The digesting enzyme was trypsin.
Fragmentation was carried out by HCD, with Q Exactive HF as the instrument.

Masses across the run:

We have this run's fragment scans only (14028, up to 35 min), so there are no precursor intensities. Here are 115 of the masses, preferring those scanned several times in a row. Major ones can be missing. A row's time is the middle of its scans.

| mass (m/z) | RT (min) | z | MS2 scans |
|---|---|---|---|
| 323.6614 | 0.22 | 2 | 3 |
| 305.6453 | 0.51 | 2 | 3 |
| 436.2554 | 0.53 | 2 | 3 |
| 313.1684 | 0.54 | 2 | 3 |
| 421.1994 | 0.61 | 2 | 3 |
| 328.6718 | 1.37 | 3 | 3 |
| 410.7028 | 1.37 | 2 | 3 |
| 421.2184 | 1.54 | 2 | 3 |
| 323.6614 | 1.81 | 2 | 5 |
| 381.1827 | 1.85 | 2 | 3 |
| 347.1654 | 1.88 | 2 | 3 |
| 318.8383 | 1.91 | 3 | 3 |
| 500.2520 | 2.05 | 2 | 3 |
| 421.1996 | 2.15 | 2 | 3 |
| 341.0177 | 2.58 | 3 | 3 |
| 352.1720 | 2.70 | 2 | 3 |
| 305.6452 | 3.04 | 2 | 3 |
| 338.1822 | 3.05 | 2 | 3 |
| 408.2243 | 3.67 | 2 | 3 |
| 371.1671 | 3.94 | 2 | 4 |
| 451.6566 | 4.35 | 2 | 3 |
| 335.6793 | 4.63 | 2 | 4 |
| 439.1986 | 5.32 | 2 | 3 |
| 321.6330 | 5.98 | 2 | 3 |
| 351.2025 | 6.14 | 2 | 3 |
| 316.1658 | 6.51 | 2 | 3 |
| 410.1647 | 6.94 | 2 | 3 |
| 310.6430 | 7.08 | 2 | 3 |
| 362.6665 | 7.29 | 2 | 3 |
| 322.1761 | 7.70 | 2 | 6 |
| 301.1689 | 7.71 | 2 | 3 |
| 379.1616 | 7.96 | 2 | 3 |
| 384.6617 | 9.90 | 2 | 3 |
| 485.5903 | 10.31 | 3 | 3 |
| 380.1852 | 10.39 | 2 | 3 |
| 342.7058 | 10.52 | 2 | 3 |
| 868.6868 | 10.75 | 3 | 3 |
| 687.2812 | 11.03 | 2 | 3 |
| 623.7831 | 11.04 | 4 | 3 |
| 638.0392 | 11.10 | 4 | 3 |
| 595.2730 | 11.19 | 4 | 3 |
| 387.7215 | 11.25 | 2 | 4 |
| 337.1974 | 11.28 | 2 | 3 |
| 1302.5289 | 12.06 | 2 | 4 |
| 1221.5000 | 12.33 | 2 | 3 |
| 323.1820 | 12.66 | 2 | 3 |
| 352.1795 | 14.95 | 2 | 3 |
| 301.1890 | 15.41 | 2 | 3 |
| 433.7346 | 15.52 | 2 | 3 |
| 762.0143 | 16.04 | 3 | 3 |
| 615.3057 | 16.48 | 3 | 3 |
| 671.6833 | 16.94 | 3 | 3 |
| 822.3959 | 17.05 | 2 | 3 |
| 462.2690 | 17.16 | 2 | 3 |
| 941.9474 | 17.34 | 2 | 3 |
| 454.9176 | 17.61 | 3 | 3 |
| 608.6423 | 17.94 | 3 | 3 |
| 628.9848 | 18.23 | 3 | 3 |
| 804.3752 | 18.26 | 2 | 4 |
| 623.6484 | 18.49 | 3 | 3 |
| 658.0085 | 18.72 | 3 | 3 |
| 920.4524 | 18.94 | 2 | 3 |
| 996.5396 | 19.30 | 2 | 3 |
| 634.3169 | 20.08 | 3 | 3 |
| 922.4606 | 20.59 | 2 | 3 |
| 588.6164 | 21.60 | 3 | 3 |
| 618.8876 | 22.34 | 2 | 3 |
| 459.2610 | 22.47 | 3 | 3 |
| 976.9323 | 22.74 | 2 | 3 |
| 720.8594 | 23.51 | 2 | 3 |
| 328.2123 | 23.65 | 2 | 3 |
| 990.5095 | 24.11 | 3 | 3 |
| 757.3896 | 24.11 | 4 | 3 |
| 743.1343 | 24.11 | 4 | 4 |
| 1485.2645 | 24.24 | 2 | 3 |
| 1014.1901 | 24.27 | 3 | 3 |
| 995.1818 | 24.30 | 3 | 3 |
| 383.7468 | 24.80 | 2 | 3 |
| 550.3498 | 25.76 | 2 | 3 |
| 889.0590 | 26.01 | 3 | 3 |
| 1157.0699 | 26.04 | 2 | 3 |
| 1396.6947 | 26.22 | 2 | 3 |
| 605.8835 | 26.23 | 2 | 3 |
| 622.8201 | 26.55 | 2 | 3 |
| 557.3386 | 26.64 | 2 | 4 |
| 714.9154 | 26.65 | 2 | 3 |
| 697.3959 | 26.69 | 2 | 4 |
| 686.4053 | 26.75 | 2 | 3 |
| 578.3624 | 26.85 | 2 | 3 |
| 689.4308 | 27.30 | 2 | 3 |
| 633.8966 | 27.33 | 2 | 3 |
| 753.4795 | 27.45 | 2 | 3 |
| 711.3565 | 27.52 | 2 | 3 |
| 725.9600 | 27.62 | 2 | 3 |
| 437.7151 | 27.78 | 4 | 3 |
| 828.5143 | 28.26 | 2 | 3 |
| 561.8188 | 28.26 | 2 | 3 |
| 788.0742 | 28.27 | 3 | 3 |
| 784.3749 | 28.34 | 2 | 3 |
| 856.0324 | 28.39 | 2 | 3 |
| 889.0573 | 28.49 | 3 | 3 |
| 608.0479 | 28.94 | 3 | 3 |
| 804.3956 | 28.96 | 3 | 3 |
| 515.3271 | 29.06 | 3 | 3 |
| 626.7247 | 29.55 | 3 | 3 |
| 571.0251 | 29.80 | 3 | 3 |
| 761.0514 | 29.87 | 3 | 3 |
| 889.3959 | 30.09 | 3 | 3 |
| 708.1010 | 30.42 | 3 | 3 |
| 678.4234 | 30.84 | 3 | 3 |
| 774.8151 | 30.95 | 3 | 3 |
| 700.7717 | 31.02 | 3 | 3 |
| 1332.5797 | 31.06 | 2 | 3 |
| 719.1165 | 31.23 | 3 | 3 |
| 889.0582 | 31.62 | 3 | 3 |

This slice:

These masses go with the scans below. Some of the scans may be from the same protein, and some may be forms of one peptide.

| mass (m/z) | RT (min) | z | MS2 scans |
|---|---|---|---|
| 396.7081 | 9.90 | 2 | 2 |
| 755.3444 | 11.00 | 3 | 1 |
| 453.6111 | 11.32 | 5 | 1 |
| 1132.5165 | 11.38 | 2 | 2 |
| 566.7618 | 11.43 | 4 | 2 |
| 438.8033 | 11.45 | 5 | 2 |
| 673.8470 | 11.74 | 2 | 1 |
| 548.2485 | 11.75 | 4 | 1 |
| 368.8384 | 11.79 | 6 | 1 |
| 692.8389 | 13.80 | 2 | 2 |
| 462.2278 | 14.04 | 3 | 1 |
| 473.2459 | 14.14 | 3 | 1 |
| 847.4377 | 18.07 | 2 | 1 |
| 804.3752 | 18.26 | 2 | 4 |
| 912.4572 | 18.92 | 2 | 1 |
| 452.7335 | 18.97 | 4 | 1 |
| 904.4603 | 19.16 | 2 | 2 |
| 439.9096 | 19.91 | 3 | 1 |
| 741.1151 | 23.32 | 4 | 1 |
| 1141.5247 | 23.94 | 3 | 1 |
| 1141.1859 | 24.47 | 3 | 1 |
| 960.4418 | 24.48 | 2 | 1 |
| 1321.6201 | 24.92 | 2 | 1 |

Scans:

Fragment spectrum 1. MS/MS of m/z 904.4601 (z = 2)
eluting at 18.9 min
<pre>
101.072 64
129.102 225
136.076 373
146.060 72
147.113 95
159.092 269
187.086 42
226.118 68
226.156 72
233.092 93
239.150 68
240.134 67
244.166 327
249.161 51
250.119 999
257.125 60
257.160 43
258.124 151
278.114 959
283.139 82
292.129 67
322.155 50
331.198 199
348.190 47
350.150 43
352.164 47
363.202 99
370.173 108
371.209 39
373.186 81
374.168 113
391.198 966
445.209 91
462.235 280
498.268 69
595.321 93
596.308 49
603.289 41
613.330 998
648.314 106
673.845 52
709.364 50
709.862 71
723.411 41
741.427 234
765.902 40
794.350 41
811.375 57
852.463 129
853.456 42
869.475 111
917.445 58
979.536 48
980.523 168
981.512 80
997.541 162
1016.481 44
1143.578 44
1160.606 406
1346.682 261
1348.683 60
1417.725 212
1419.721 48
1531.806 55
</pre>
Call: NYLAWYQQKPGQSPK, probability 99%
Matched peaks:
147.113	y1 +K
244.166	y2 +P
331.198	y3 +S
613.330	y6 +PGQ
741.427	y7 +K
997.541	y9 +QQ
1160.606	y10 +Y
1346.682	y11 +W
673.845	y11 2+
1417.725	y12 +A
709.364	y12 2+
765.902	y13 2+ +L
278.114	b2 +NY
391.198	b3 +L
462.235	b4 +A
648.314	b5 +W
811.375	b6 +Y
129.102	y1-H2O
226.156	y2-H2O
498.268	y5-H2O
595.321	y6-H2O
596.308	y6-NH3
723.411	y7-H2O
852.463	y8-NH3
979.536	y9-H2O
980.523	y9-NH3
1143.578	y10-NH3
373.186	b3-H2O
374.168	b3-NH3
445.209	b4-NH3
794.350	b6-NH3
250.119	a2
363.202	a3
257.125	internal QQ
257.160	internal QK
258.124	internal AW
283.139	internal PGQ
292.129	internal YQ
322.155	internal WY-CO
348.190	internal YLA
350.150	internal WY
370.173	internal PGQS
371.209	internal LAW
101.072	imm. Q
136.076	imm. Y
159.092	imm. W
709.862	y12 2+ M+1

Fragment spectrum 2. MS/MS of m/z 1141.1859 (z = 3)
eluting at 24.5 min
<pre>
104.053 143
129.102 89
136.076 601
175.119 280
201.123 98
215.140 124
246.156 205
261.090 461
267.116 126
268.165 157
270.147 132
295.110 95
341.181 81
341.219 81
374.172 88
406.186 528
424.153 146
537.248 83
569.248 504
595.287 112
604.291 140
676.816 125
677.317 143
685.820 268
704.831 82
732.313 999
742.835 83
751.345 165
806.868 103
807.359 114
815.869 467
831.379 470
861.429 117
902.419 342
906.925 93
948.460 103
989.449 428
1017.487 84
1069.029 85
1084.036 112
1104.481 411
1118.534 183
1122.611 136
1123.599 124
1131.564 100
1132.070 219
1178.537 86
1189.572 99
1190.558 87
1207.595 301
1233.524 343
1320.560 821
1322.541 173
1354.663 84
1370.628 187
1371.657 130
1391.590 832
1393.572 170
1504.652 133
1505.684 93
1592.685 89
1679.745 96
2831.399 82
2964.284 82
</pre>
Call: ATLTVDKSSSTAYM[Oxidation]QLSSLTSEDSAVYYC[Carbamidomethyl]AR, probability 55%; else ATLTVDKSSSATYM[Oxidation]Q[Deamidated]LSTPTSEDSAVYYC[Carbamidomethyl]AR isolated at M+1, probability 30%
Matched peaks (first sequence):
175.119	y1 +R
246.156	y2 +A
406.186	y3 +C[Carbamidomethyl]
569.248	y4 +Y
732.313	y5 +Y
831.379	y6 +V
902.419	y7 +A
989.449	y8 +S
1104.481	y9 +D
1233.524	y10 +E
1320.560	y11 +S
268.165	b3-H2O
201.123	internal TV
215.140	internal TL
104.053	imm. M
136.076	imm. Y

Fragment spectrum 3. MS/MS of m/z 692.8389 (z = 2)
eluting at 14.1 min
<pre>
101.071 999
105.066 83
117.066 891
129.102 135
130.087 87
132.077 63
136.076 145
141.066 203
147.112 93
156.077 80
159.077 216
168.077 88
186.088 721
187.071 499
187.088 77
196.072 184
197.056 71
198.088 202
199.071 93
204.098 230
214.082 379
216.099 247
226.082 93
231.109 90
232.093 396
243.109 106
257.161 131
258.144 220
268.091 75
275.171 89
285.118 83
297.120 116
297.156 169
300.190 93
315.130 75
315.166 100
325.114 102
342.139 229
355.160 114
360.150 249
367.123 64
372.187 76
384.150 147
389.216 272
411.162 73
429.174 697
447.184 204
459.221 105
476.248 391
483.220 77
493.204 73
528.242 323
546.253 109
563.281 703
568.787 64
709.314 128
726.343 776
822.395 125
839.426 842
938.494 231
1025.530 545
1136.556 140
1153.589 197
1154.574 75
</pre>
Call: [Carbamidomethyl]-SSQSVLYSSNQK, probability 70%
Matched peaks:
147.112	y1 +K
275.171	y2 +Q
389.216	y3 +N
476.248	y4 +S
563.281	y5 +S
726.343	y6 +Y
839.426	y7 +L
938.494	y8 +V
1025.530	y9 +S
1153.589	y10 +Q
232.093	b2 +[Carbamidomethyl]-SS
360.150	b3 +Q
447.184	b4 +S
546.253	b5 +V
822.395	b7 +LY
129.102	y1-H2O
130.087	y1-NH3
257.161	y2-H2O
258.144	y2-NH3
372.187	y3-NH3
459.221	y4-NH3
709.314	y6-NH3
355.160	y6-NH3 2+
1136.556	y10-NH3
568.787	y10-NH3 2+
214.082	b2-H2O
342.139	b3-H2O
429.174	b4-H2O
528.242	b5-H2O
117.066	a1
204.098	a2
198.088	internal SQ-H2O
216.099	internal SQ
243.109	internal NQ
297.156	internal QSV-H2O
300.190	internal SVL
315.166	internal QSV
101.071	imm. Q
136.076	imm. Y

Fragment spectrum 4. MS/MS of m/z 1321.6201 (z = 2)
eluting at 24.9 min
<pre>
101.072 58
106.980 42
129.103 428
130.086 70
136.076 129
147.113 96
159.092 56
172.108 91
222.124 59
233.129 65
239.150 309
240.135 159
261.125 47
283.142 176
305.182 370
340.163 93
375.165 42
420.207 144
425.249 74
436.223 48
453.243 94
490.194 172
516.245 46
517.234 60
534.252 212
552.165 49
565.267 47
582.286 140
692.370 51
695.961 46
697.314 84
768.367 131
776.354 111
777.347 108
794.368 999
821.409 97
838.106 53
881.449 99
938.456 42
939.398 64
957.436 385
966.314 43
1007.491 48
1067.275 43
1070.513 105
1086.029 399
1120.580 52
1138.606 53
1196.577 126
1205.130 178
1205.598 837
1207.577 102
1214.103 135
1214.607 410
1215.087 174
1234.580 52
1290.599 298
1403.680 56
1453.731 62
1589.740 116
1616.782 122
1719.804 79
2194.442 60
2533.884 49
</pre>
Call: PGQGLEWIGYINPNTAYTDYNQK, probability 80%
Matched peaks:
147.113	y1 +K
283.142	b3 +PGQ
340.163	b4 +G
453.243	b5 +L
582.286	b6 +E
768.367	b7 +W
881.449	b8 +I
938.456	b9 +G
1214.607	b11 +YI
129.103	y1-H2O
130.086	y1-NH3
436.223	b5-NH3
565.267	b6-NH3
425.249	a5
101.072	imm. Q
136.076	imm. Y
159.092	imm. W

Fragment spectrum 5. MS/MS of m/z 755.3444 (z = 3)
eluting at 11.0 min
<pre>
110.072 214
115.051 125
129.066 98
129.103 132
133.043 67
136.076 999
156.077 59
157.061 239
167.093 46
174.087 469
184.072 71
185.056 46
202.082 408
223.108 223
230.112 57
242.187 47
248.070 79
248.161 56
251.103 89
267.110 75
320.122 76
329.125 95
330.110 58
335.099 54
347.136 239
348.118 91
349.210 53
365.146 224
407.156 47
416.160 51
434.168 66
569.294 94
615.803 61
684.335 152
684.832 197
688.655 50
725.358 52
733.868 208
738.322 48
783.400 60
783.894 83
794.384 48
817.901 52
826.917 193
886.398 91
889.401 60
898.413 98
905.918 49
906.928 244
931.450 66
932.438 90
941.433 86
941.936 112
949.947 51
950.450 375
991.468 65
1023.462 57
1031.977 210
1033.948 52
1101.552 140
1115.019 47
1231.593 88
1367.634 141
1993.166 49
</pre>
Call: NSYSC[Carbamidomethyl]SVVHEGLHNH[Carbamidomethyl]HTTK, probability 35%; else NSYSC[Carbamidomethyl]SVVHEGLHNHH[Carbamidomethyl]TTK, probability 35%
Matched peaks (first sequence):
248.161	y2 +TK
349.210	y3 +T
794.384	y6 +NH[Carbamidomethyl]H
931.450	y7 +H
1101.552	y9 +GL
615.803	y10 2+ +E
684.335	y11 2+ +H
733.868	y12 2+ +V
783.400	y13 2+ +V
826.917	y14 2+ +S
906.928	y15 2+ +C[Carbamidomethyl]
950.450	y16 2+ +S
1031.977	y17 2+ +Y
202.082	b2 +NS
365.146	b3 +Y
129.103	y1-H2O
725.358	y12-NH3 2+
898.413	y15-NH3 2+
941.433	y16-H2O 2+
941.936	y16-NH3 2+
1023.462	y17-NH3 2+
184.072	b2-H2O
185.056	b2-NH3
347.136	b3-H2O
348.118	b3-NH3
434.168	b4-H2O
174.087	a2
223.108	internal SY-CO
248.070	internal SC[Carbamidomethyl]
251.103	internal SY
267.110	internal HE
335.099	internal SC[Carbamidomethyl]S
110.072	imm. H
133.043	imm. C(cam)
136.076	imm. Y
684.832	y11 2+ M+1
783.894	y13 2+ M+1

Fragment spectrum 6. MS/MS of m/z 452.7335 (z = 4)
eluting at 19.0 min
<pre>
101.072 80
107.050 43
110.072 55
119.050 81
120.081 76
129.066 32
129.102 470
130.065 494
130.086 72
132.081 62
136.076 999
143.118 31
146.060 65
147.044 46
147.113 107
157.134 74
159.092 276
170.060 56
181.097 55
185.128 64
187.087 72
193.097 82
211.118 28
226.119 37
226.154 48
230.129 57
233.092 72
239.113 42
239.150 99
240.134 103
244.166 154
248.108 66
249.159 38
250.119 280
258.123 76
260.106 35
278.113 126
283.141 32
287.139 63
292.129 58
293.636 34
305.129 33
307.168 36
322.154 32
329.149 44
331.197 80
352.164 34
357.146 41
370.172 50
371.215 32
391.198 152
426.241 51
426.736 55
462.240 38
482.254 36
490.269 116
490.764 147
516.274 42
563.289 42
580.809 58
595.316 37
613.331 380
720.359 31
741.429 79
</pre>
The same neutral mass as scan 1, at another charge and at about the same time. Shared peaks include that scan's b2, b3, b4, y1, y2, y3, y6 and y7.
Call: NYLAWYQQKPGQSPK, probability 99%
Matched peaks:
147.113	y1 +K
244.166	y2 +P
331.197	y3 +S
230.129	y4 2+ +Q
516.274	y5 +G
613.331	y6 +P
307.168	y6 2+
741.429	y7 +K
371.215	y7 2+
580.809	y10 2+ +YQQ
278.113	b2 +NY
391.198	b3 +L
462.240	b4 +A
129.102	y1-H2O
130.086	y1-NH3
226.154	y2-H2O
595.316	y6-H2O
426.241	y8-H2O 2+
426.736	y8-NH3 2+
490.269	y9-H2O 2+
490.764	y9-NH3 2+
260.106	b2-H2O
250.119	a2
157.134	internal LA-CO
185.128	internal LA
258.123	internal AW
283.141	internal PGQ
292.129	internal YQ
370.172	internal PGQS
101.072	imm. Q
136.076	imm. Y
159.092	imm. W

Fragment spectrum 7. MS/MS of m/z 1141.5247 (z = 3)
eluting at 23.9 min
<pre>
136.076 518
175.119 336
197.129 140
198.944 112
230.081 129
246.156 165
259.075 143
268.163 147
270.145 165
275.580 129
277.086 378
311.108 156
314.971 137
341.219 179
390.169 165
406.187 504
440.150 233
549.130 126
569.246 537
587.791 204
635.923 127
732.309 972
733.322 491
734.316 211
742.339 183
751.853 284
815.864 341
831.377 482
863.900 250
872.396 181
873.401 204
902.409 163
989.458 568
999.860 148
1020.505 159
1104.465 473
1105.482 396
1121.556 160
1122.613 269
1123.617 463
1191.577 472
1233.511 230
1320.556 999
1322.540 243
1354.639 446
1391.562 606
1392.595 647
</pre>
Call: ATLTVDKSSSATYM[Oxidation]QLSTPTSEDSAVYYC[Carbamidomethyl]AR isolated at M+3, probability 50%; else ATLTVDKSSSATYM[Oxidation]Q[Deamidated]LSTPTSEDSAVYYC[Carbamidomethyl]AR isolated at M+2, probability 25%; else ATLTVDKSSSTAYM[Oxidation]QLSSLTSEDSAVYYC[Carbamidomethyl]AR isolated at M+1, probability 10%
Matched peaks (first sequence):
175.119	y1 +R
246.156	y2 +A
406.187	y3 +C[Carbamidomethyl]
569.246	y4 +Y
732.309	y5 +Y
831.377	y6 +V
902.409	y7 +A
989.458	y8 +S
1104.465	y9 +D
1233.511	y10 +E
1320.556	y11 +S
268.163	b3-H2O
136.076	imm. Y

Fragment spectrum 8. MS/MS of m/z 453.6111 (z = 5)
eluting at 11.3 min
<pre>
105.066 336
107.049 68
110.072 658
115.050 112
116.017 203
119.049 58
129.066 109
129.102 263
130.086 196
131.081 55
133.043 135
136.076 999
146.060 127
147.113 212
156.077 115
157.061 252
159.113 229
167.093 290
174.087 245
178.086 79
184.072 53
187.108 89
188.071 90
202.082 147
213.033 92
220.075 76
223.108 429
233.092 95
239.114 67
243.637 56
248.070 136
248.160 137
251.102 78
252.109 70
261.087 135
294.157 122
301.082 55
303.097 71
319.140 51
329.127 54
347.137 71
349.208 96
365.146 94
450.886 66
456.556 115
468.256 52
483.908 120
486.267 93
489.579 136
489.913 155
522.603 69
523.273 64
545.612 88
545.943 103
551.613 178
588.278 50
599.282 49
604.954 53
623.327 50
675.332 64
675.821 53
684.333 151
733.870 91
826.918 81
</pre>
Call: NSYSC[Carbamidomethyl]SVVHEGLH[Carbamidomethyl]NHHTTK, probability 35%; else NSYSC[Carbamidomethyl]SVVH[Carbamidomethyl]EGLHNHHTTK, probability 20%; else NSYSC[Carbamidomethyl]SVVHE[Carbamidomethyl]GLHNHHTTK, probability 10%
Matched peaks (first sequence):
147.113	y1 +K
248.160	y2 +T
349.208	y3 +T
486.267	y4 +H
243.637	y4 2+
623.327	y5 +H
684.333	y11 2+
456.556	y11 3+
733.870	y12 2+ +V
489.579	y12 3+
522.603	y13 3+ +V
826.918	y14 2+ +S
551.613	y14 3+
604.954	y15 3+ +C[Carbamidomethyl]
202.082	b2 +NS
365.146	b3 +Y
129.102	y1-H2O
130.086	y1-NH3
468.256	y4-H2O
675.332	y11-H2O 2+
675.821	y11-NH3 2+
184.072	b2-H2O
347.137	b3-H2O
174.087	a2
159.113	internal SV-CO
187.108	internal SV
220.075	internal SC[Carbamidomethyl]-CO
223.108	internal SY-CO
233.092	internal SY-H2O
239.114	internal HT
248.070	internal SC[Carbamidomethyl]
251.102	internal SY
252.109	internal NH
110.072	imm. H
133.043	imm. C(cam)
136.076	imm. Y
489.913	y12 3+ M+1

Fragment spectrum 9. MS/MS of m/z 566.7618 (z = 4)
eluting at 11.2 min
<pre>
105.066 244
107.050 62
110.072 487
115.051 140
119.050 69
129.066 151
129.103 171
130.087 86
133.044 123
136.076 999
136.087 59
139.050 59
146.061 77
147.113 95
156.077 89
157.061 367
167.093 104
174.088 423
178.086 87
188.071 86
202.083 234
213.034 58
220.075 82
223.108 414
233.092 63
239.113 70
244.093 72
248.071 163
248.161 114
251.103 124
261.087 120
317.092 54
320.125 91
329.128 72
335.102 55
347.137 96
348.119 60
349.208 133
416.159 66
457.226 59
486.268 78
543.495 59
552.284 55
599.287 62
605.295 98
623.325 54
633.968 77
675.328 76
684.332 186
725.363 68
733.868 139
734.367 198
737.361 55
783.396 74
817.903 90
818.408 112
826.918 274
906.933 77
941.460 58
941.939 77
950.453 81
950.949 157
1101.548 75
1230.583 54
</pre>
Call: NSYSC[Carbamidomethyl]SVVHEGLH[Carbamidomethyl]NHHTTK, probability 65%; else NSYSC[Carbamidomethyl]SVVHE[Carbamidomethyl]GLHNHHTTK, probability 5%
Matched peaks (first sequence):
147.113	y1 +K
248.161	y2 +T
349.208	y3 +T
486.268	y4 +H
623.325	y5 +H
737.361	y6 +N
1101.548	y9 +GLH[Carbamidomethyl]
1230.583	y10 +E
684.332	y11 2+ +H
733.868	y12 2+ +V
783.396	y13 2+ +V
826.918	y14 2+ +S
906.933	y15 2+ +C[Carbamidomethyl]
950.453	y16 2+ +S
633.968	y16 3+
202.083	b2 +NS
129.103	y1-H2O
130.087	y1-NH3
457.226	y7-H2O 2+
675.328	y11-H2O 2+
817.903	y14-H2O 2+
818.408	y14-NH3 2+
941.939	y16-NH3 2+
347.137	b3-H2O
348.119	b3-NH3
174.088	a2
220.075	internal SC[Carbamidomethyl]-CO
223.108	internal SY-CO
233.092	internal SY-H2O
239.113	internal HT
248.071	internal SC[Carbamidomethyl]
251.103	internal SY
317.092	internal SC[Carbamidomethyl]S-H2O
335.102	internal SC[Carbamidomethyl]S
110.072	imm. H
133.044	imm. C(cam)
136.076	imm. Y
734.367	y12 2+ M+1
950.949	y16 2+ M+1

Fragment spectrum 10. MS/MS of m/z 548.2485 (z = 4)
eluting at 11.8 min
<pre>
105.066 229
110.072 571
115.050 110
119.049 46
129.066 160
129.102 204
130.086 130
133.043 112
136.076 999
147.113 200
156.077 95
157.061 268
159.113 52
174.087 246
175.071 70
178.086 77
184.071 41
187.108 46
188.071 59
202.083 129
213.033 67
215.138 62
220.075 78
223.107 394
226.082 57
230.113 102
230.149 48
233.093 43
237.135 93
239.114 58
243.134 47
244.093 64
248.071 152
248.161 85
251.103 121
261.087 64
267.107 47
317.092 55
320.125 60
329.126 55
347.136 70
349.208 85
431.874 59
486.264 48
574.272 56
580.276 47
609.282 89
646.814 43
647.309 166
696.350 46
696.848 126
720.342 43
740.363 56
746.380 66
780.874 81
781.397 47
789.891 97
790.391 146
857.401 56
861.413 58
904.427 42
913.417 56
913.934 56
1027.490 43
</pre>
Call: NSYSC[Carbamidomethyl]SVVHEGLHN[Ammonia-loss]HHTTK, probability 70%
Matched peaks:
147.113	y1 +K
248.161	y2 +T
349.208	y3 +T
486.264	y4 +H
720.342	y6 +N[Ammonia-loss]H
857.401	y7 +H
1027.490	y9 +GL
647.309	y11 2+ +HE
431.874	y11 3+
696.848	y12 2+ +V
746.380	y13 2+ +V
789.891	y14 2+ +S
580.276	y15 3+ +C[Carbamidomethyl]
913.417	y16 2+ +S
609.282	y16 3+
202.083	b2 +NS
129.102	y1-H2O
130.086	y1-NH3
230.149	y2-H2O
780.874	y14-H2O 2+
904.427	y16-H2O 2+
184.071	b2-H2O
347.136	b3-H2O
174.087	a2
159.113	internal SV-CO
187.108	internal SV
220.075	internal SC[Carbamidomethyl]-CO
223.107	internal SY-CO
233.093	internal SY-H2O
237.135	internal VH
239.114	internal HT
248.071	internal SC[Carbamidomethyl]
251.103	internal SY
267.107	internal HE
110.072	imm. H
133.043	imm. C(cam)
136.076	imm. Y
790.391	y14 2+ M+1

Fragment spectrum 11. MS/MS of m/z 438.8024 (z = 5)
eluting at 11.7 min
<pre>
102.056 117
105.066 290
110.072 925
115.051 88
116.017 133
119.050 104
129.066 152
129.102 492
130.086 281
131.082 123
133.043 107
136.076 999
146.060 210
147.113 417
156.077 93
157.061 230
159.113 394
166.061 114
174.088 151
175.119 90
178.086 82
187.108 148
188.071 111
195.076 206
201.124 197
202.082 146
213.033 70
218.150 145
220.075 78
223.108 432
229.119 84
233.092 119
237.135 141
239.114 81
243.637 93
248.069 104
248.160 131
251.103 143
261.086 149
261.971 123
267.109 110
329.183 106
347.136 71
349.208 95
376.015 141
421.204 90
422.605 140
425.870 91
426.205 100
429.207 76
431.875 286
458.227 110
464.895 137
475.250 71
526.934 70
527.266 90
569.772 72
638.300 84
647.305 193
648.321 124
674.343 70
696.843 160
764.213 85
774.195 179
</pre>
Call: NSYSC[Carbamidomethyl]SVVHEGLHN[Ammonia-loss]HHTTK, probability 70%
Matched peaks:
147.113	y1 +K
248.160	y2 +T
349.208	y3 +T
243.637	y4 2+ +H
429.207	y7 2+ +HN[Ammonia-loss]H
647.305	y11 2+
431.875	y11 3+
696.843	y12 2+ +V
464.895	y12 3+
526.934	y14 3+ +SV
202.082	b2 +NS
129.102	y1-H2O
130.086	y1-NH3
569.772	y10-H2O 2+
638.300	y11-H2O 2+
347.136	b3-H2O
174.088	a2
102.056	imm. E
110.072	imm. H
133.043	imm. C(cam)
136.076	imm. Y
527.266	y14 3+ M+1

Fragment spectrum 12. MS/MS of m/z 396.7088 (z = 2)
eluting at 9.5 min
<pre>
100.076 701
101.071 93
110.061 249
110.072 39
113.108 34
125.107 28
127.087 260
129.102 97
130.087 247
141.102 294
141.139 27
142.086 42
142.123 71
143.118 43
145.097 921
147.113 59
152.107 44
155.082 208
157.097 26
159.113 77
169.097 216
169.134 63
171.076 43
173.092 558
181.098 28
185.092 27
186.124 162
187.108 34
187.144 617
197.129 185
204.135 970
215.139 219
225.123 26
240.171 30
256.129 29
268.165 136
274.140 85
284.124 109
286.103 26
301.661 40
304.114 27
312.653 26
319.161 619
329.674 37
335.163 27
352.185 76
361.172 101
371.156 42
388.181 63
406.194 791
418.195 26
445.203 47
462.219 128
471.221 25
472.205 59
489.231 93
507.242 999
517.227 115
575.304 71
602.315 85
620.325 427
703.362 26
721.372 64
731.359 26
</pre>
Call: ATLTSDK[Carbamidomethyl], probability 45%; else ATLTSD[Carbamidomethyl]K, probability 30%
Matched peaks (first sequence):
204.135	y1 +K[Carbamidomethyl]
319.161	y2 +D
406.194	y3 +S
507.242	y4 +T
620.325	y5 +L
721.372	y6 +T
173.092	b2 +AT
186.124	y1-H2O
187.108	y1-NH3
388.181	y3-H2O
489.231	y4-H2O
602.315	y5-H2O
301.661	y5-H2O 2+
703.362	y6-H2O
352.185	y6-H2O 2+
155.082	b2-H2O
268.165	b3-H2O
145.097	a2
187.144	internal TL-CO
197.129	internal TL-H2O
215.139	internal TL
286.103	internal TSD-H2O
304.114	internal TSD

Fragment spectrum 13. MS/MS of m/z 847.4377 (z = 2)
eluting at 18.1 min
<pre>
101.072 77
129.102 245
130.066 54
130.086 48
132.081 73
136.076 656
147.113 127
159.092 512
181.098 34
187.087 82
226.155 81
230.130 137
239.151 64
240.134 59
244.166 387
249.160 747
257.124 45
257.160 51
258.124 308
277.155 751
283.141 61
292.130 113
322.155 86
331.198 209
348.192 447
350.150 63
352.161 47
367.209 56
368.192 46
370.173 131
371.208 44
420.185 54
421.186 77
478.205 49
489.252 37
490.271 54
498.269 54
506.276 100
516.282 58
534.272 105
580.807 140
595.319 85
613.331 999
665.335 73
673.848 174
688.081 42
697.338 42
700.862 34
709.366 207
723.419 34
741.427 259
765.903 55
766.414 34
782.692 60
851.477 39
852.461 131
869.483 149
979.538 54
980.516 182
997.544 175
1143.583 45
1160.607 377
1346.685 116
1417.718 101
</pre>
Relative to scan 6, this peptide measures about 114.04 Da lighter. Shared peaks include that scan's y1, y2, y3, y5, y6, y7 and y10 2+. Shifted by that mass: that scan's b3 to 277.155 (b2 here), b4 to 348.192 (b3 here).
Call: YLAWYQQKPGQSPK, probability 99%
Matched peaks:
147.113	y1 +K
244.166	y2 +P
331.198	y3 +S
516.282	y5 +GQ
613.331	y6 +P
741.427	y7 +K
869.483	y8 +Q
997.544	y9 +Q
1160.607	y10 +Y
580.807	y10 2+
1346.685	y11 +W
673.848	y11 2+
1417.718	y12 +A
709.366	y12 2+
765.903	y13 2+ +L
277.155	b2 +YL
348.192	b3 +A
534.272	b4 +W
697.338	b5 +Y
129.102	y1-H2O
130.086	y1-NH3
226.155	y2-H2O
498.269	y5-H2O
595.319	y6-H2O
723.419	y7-H2O
851.477	y8-H2O
852.461	y8-NH3
979.538	y9-H2O
980.516	y9-NH3
490.271	y9-H2O 2+
1143.583	y10-NH3
665.335	y11-NH3 2+
249.160	a2
506.276	a4
230.130	internal AW-CO
257.124	internal QQ
257.160	internal QK
258.124	internal AW
283.141	internal PGQ
292.130	internal YQ
322.155	internal WY-CO
350.150	internal WY
370.173	internal PGQS
371.208	internal LAW
420.185	internal YQQ
421.186	internal AWY
478.205	internal WYQ
101.072	imm. Q
136.076	imm. Y
159.092	imm. W

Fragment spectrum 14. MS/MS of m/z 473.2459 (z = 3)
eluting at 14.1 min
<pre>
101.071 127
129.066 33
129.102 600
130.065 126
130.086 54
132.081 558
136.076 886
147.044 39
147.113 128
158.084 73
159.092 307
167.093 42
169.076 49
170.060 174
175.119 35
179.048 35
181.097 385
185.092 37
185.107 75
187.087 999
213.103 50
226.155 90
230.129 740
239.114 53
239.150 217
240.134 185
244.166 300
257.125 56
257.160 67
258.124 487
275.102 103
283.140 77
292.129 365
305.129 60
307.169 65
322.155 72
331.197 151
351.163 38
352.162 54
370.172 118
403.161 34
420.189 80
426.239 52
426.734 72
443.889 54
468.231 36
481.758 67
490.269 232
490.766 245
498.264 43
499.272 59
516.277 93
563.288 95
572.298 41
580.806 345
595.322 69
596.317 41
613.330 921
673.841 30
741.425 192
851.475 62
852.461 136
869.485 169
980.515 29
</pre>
Relative to scan 13, this peptide measures about 276.14 Da lighter. The peaks in common include scan 13's y2, y3, y5, y6, y7, y8, y10 2+ and y11 2+. Shifted by that mass: scan 13's b4 to 258.124 (b2 here).
Call: AWYQQKPGQSPK, probability 99%
Matched peaks:
147.113	y1 +K
244.166	y2 +P
331.197	y3 +S
230.129	y4 2+ +Q
516.277	y5 +G
613.330	y6 +P
307.169	y6 2+
741.425	y7 +K
869.485	y8 +Q
499.272	y9 2+ +Q
580.806	y10 2+ +Y
673.841	y11 2+ +W
258.124	b2 +AW
129.102	y1-H2O
130.086	y1-NH3
226.155	y2-H2O
498.264	y5-H2O
595.322	y6-H2O
851.475	y8-H2O
852.461	y8-NH3
426.239	y8-H2O 2+
426.734	y8-NH3 2+
980.515	y9-NH3
490.269	y9-H2O 2+
490.766	y9-NH3 2+
572.298	y10-NH3 2+
185.092	internal SP
257.125	internal QQ
257.160	internal QK
283.140	internal PGQ
292.129	internal YQ
370.172	internal PGQS
420.189	internal YQQ
101.071	imm. Q
136.076	imm. Y
159.092	imm. W

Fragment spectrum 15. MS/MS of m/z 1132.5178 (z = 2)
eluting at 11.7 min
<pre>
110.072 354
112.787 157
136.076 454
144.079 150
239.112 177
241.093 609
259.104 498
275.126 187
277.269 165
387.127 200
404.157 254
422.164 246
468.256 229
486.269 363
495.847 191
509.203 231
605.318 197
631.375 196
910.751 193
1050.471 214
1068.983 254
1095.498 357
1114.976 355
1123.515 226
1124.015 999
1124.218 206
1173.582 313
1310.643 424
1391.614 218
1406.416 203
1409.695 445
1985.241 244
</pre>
Call: [Carbamidomethyl]-NSYSC[Carbamidomethyl]SVVHEGLHNHHTTK, probability 40%
Matched peaks:
486.269	y4
1173.582	y10
1310.643	y11 +H
1409.695	y12 +V
259.104	b2 +[Carbamidomethyl]-NS
422.164	b3 +Y
509.203	b4 +S
468.256	y4-H2O
605.318	y5-H2O
241.093	b2-H2O
404.157	b3-H2O
1050.471	b18-H2O 2+
144.079	a1
1123.515	precursor-H2O 2+
1124.015	precursor-NH3 2+
275.126	internal HH
110.072	imm. H
136.076	imm. Y

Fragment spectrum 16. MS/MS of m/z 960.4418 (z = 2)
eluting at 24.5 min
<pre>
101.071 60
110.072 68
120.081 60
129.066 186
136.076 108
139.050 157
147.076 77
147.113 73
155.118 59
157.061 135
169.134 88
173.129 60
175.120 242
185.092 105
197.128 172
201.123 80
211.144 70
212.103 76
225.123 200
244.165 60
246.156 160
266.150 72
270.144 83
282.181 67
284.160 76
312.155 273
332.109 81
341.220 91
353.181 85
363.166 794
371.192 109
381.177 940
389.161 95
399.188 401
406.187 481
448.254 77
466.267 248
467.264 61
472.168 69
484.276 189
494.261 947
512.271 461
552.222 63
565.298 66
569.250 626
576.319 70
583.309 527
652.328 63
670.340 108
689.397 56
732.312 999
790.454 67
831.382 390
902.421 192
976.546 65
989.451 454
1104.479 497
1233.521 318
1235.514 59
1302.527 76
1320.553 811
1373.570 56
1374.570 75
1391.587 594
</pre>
Call: QLSSLASEDSAVYYC[Carbamidomethyl]AR, probability 99%
Matched peaks:
175.120	y1 +R
246.156	y2 +A
406.187	y3 +C[Carbamidomethyl]
569.250	y4 +Y
732.312	y5 +Y
831.382	y6 +V
902.421	y7 +A
989.451	y8 +S
1104.479	y9 +D
1233.521	y10 +E
1320.553	y11 +S
1391.587	y12 +A
389.161	y3-NH3
552.222	y4-NH3
1373.570	y12-H2O
1374.570	y12-NH3
225.123	b2-NH3
312.155	b3-NH3
399.188	b4-NH3
512.271	b5-NH3
583.309	b6-NH3
670.340	b7-NH3
101.071	a1
173.129	internal LS-CO
201.123	internal LS
332.109	internal SED
136.076	imm. Y

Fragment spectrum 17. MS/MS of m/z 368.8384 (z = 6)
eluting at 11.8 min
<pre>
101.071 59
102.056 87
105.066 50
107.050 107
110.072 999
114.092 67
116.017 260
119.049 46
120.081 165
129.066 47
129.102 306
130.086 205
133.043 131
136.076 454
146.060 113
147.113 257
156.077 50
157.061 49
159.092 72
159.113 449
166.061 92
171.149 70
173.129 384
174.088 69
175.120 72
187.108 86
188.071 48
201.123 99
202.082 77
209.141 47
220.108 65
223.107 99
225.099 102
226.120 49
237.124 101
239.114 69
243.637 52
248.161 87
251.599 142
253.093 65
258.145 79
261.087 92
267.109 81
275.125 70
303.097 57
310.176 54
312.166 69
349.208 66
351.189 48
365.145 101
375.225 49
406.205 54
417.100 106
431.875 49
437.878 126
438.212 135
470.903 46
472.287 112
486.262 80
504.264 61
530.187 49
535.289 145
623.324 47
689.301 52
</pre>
Call: NSYSC[Carbamidomethyl]SVVHEGLHN[Deamidated]HHTTK, probability 95%
Matched peaks:
147.113	y1 +K
248.161	y2 +T
349.208	y3 +T
486.262	y4 +H
243.637	y4 2+
623.324	y5 +H
312.166	y5 2+
438.212	y7 2+ +HN[Deamidated]
437.878	y11 3+
470.903	y12 3+ +V
202.082	b2 +NS
365.145	b3 +Y
129.102	y1-H2O
130.086	y1-NH3
174.088	a2
102.056	imm. E
110.072	imm. H
133.043	imm. C(cam)
136.076	imm. Y

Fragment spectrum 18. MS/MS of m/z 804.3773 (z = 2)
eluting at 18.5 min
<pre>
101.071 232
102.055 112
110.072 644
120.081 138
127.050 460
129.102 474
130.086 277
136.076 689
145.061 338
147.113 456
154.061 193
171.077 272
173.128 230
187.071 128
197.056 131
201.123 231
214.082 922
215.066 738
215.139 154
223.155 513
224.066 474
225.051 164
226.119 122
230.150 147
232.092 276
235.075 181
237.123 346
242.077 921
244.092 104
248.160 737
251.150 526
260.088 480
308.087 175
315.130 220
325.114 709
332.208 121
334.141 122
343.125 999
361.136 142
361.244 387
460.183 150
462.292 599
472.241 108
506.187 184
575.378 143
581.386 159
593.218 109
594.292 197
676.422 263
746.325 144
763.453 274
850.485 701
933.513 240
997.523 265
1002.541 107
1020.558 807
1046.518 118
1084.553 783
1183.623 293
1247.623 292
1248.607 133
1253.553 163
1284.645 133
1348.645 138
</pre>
Call: [Carbamidomethyl]-DSTYSM[Oxidation]SSTLTLTK, probability 65%; else D[Carbamidomethyl]STYSM[Oxidation]SSTLTLTK, probability 5%
Matched peaks (first sequence):
147.113	y1 +K
248.160	y2 +T
361.244	y3 +L
462.292	y4 +T
575.378	y5 +L
676.422	y6 +T
763.453	y7 +S
850.485	y8 +S
997.523	y9 +M[Oxidation]
1084.553	y10 +S
1247.623	y11 +Y
260.088	b2 +[Carbamidomethyl]-DS
361.136	b3 +T
129.102	y1-H2O
130.086	y1-NH3
230.150	y2-H2O
1020.558	y10-CH4SO
1183.623	y11-CH4SO
242.077	b2-H2O
343.125	b3-H2O
506.187	b4-H2O
593.218	b5-H2O
145.061	a1
232.092	a2
215.139	internal TL
235.075	internal SM[Oxidation]
136.076	imm. Y

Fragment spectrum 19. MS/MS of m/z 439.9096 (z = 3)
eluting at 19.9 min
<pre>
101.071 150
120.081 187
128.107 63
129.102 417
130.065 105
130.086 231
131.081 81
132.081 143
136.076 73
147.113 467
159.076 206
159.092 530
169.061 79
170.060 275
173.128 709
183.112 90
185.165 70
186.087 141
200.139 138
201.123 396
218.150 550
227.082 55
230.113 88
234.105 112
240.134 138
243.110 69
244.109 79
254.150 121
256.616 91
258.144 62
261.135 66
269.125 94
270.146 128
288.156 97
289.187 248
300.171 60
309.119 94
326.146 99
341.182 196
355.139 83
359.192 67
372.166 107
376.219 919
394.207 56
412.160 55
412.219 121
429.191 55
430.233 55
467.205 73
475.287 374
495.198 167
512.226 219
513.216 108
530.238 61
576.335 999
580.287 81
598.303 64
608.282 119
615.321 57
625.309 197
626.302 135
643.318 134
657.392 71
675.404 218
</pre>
Call: WGQGTLVTVSAAK, probability 99%
Matched peaks:
147.113	y1 +K
218.150	y2 +A
289.187	y3 +A
376.219	y4 +S
475.287	y5 +V
576.335	y6 +T
675.404	y7 +V
244.109	b2 +WG
372.166	b3 +Q
429.191	b4 +G
530.238	b5 +T
643.318	b6 +L
129.102	y1-H2O
130.086	y1-NH3
200.139	y2-H2O
201.123	y2-NH3
359.192	y4-NH3
657.392	y7-H2O
355.139	b3-NH3
412.160	b4-NH3
512.226	b5-H2O
625.309	b6-H2O
615.321	a6
131.081	internal GT-CO
159.076	internal GT
186.087	internal GQ
230.113	internal SAA
240.134	internal VSA-H2O
243.110	internal GQG
258.144	internal VSA
270.146	internal TVS-H2O
288.156	internal TVS
101.071	imm. Q
159.092	imm. W

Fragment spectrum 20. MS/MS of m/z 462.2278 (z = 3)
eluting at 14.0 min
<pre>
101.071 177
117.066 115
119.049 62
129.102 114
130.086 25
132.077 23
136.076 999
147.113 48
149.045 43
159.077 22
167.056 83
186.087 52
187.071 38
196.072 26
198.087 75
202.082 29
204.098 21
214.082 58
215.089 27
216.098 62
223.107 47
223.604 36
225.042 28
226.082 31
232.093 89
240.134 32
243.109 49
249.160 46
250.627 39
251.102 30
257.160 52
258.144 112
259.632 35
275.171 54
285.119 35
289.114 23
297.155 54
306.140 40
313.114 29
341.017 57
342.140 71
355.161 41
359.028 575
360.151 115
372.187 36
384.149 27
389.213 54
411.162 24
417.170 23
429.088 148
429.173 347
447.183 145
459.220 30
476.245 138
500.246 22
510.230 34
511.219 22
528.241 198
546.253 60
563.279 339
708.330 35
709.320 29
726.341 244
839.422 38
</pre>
Call: [Carbamidomethyl]-SSQSVLYSSNQK, probability 75%
Matched peaks:
147.113	y1 +K
275.171	y2 +Q
389.213	y3 +N
476.245	y4 +S
563.279	y5 +S
726.341	y6 +Y
839.422	y7 +L
232.093	b2 +[Carbamidomethyl]-SS
360.151	b3 +Q
447.183	b4 +S
546.253	b5 +V
129.102	y1-H2O
130.086	y1-NH3
257.160	y2-H2O
258.144	y2-NH3
372.187	y3-NH3
459.220	y4-NH3
708.330	y6-H2O
709.320	y6-NH3
355.161	y6-NH3 2+
214.082	b2-H2O
342.140	b3-H2O
429.173	b4-H2O
528.241	b5-H2O
117.066	a1
204.098	a2
198.087	internal SQ-H2O
202.082	internal SN
216.098	internal SQ
223.107	internal YS-CO
243.109	internal NQ
251.102	internal YS
289.114	internal SSN
417.170	internal SSNQ
101.071	imm. Q
136.076	imm. Y

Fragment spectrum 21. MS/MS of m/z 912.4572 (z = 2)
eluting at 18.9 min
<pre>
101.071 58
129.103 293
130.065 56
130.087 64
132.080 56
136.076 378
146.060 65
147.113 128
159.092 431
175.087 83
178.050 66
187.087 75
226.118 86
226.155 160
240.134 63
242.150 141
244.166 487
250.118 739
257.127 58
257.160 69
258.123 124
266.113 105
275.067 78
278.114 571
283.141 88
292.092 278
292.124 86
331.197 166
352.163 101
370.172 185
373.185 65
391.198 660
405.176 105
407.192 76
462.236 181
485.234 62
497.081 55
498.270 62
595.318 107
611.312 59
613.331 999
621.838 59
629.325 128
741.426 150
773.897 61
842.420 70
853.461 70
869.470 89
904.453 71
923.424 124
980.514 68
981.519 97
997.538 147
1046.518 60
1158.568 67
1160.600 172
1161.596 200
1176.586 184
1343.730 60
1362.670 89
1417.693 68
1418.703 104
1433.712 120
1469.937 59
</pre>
Against scan 1, this peptide measures about 15.99 Da heavier. Recurring here: that scan's b4, y1, y2, y3, y6, y7, y9 and y10. Shifted by that mass, divided by the ion's charge: scan 1's y11 to 1362.670, y12 to 1433.712, y13 2+ to 773.897.
Call: NYLAW[Oxidation]YQQKPGQSPK, probability 75%
Matched peaks:
147.113	y1 +K
244.166	y2 +P
331.197	y3 +S
613.331	y6 +PGQ
741.426	y7 +K
869.470	y8 +Q
997.538	y9 +Q
1160.600	y10 +Y
1362.670	y11 +W[Oxidation]
1433.712	y12 +A
773.897	y13 2+ +L
278.114	b2 +NY
391.198	b3 +L
462.236	b4 +A
129.103	y1-H2O
130.087	y1-NH3
226.155	y2-H2O
498.270	y5-H2O
595.318	y6-H2O
980.514	y9-NH3
373.185	b3-H2O
250.118	a2
257.127	internal QQ
257.160	internal QK
283.141	internal PGQ
370.172	internal PGQS
101.071	imm. Q
136.076	imm. Y
159.092	imm. W
1161.596	y10 M+1

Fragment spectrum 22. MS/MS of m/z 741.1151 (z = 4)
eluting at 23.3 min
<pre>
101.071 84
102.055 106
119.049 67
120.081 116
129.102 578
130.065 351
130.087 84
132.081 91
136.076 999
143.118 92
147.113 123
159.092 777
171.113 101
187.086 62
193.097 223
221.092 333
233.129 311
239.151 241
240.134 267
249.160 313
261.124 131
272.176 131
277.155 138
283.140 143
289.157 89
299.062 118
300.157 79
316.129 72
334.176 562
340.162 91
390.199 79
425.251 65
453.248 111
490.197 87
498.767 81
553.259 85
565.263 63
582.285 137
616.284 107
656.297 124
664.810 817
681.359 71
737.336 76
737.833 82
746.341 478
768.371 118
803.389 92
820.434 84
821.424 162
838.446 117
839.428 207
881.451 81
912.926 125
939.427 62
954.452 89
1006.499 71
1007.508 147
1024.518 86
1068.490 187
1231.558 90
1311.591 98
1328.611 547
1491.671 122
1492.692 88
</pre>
Call: QRTGQGLEWIGEIYPRSGNTYYNEK isolated at M+2, probability 90%
Matched peaks:
147.113	y1 +K
390.199	y3 +NE
553.259	y4 +Y
1231.558	y10
616.284	y10 2+
1328.611	y11 +P
664.810	y11 2+
1491.671	y12 +Y
746.341	y12 2+
129.102	y1-H2O
130.087	y1-NH3
130.065	y2-NH3 2+
187.086	y3-NH3 2+
1311.591	y11-NH3
656.297	y11-NH3 2+
737.336	y12-H2O 2+
737.833	y12-NH3 2+
1006.499	b18-NH3 2+
101.071	a1
143.118	internal GL-CO
171.113	internal GL
249.160	internal IY-CO
277.155	internal IY
316.129	internal EW
102.055	imm. E
136.076	imm. Y
159.092	imm. W

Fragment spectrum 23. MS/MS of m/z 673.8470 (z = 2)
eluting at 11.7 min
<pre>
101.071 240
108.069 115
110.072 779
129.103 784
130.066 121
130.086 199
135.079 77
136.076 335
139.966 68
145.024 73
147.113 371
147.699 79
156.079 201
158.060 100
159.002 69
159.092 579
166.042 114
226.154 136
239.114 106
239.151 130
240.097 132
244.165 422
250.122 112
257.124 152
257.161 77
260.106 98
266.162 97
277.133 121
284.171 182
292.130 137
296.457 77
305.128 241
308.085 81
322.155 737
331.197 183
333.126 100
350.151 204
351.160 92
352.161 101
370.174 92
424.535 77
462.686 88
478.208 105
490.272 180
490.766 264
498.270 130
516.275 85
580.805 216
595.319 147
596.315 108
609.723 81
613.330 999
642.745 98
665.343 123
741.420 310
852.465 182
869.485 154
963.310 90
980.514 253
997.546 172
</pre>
Against scan 14, the neutral mass is about 71.04 Da lighter. Shared peaks include scan 14's y1, y2, y3, y5, y6, y7, y8 and y10 2+.
Call: WYQQKPGQSPK, probability 99%
Matched peaks:
147.113	y1 +K
244.165	y2 +P
331.197	y3 +S
516.275	y5 +GQ
613.330	y6 +P
741.420	y7 +K
869.485	y8 +Q
997.546	y9 +Q
580.805	y10 2+ +Y
350.151	b2 +WY
478.208	b3 +Q
129.103	y1-H2O
130.086	y1-NH3
226.154	y2-H2O
498.270	y5-H2O
595.319	y6-H2O
980.514	y9-NH3
490.272	y9-H2O 2+
490.766	y9-NH3 2+
322.155	a2
257.124	internal QQ
257.161	internal QK
292.130	internal YQ
370.174	internal PGQS
101.071	imm. Q
136.076	imm. Y
159.092	imm. W

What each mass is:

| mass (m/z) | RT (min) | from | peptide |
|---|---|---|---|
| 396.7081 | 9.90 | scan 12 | ATLTSDK[Carbamidomethyl] (only a guess) |
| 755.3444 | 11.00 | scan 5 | NSYSC[Carbamidomethyl]SVVHEGLHNH[Carbamidomethyl]HTTK (only a guess) |
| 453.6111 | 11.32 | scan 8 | NSYSC[Carbamidomethyl]SVVHEGLH[Carbamidomethyl]NHHTTK (only a guess) |
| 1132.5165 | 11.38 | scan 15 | [Carbamidomethyl]-NSYSC[Carbamidomethyl]SVVHEGLHNHHTTK (only a guess) |
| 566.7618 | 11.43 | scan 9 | NSYSC[Carbamidomethyl]SVVHEGLH[Carbamidomethyl]NHHTTK (uncertain) |
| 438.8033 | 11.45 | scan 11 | NSYSC[Carbamidomethyl]SVVHEGLHN[Ammonia-loss]HHTTK (uncertain) |
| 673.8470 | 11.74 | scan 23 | WYQQKPGQSPK |
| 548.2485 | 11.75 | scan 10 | NSYSC[Carbamidomethyl]SVVHEGLHN[Ammonia-loss]HHTTK (uncertain) |
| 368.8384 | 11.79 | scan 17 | NSYSC[Carbamidomethyl]SVVHEGLHN[Deamidated]HHTTK |
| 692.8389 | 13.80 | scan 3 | [Carbamidomethyl]-SSQSVLYSSNQK (uncertain) |
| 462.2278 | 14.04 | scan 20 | [Carbamidomethyl]-SSQSVLYSSNQK (uncertain) |
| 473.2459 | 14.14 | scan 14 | AWYQQKPGQSPK |
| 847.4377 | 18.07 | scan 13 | YLAWYQQKPGQSPK |
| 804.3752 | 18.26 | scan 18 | [Carbamidomethyl]-DSTYSM[Oxidation]SSTLTLTK (uncertain) |
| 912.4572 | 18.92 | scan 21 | NYLAW[Oxidation]YQQKPGQSPK (uncertain) |
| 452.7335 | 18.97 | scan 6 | NYLAWYQQKPGQSPK |
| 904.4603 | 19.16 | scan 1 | NYLAWYQQKPGQSPK |
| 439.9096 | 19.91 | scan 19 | WGQGTLVTVSAAK |
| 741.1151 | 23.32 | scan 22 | QRTGQGLEWIGEIYPRSGNTYYNEK isolated at M+2 |
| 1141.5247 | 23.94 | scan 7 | ATLTVDKSSSATYM[Oxidation]QLSTPTSEDSAVYYC[Carbamidomethyl]AR isolated at M+3 (uncertain) |
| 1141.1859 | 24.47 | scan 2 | ATLTVDKSSSTAYM[Oxidation]QLSSLTSEDSAVYYC[Carbamidomethyl]AR (uncertain) |
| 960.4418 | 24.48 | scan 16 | QLSSLASEDSAVYYC[Carbamidomethyl]AR |
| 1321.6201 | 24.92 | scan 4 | PGQGLEWIGYINPNTAYTDYNQK (uncertain) |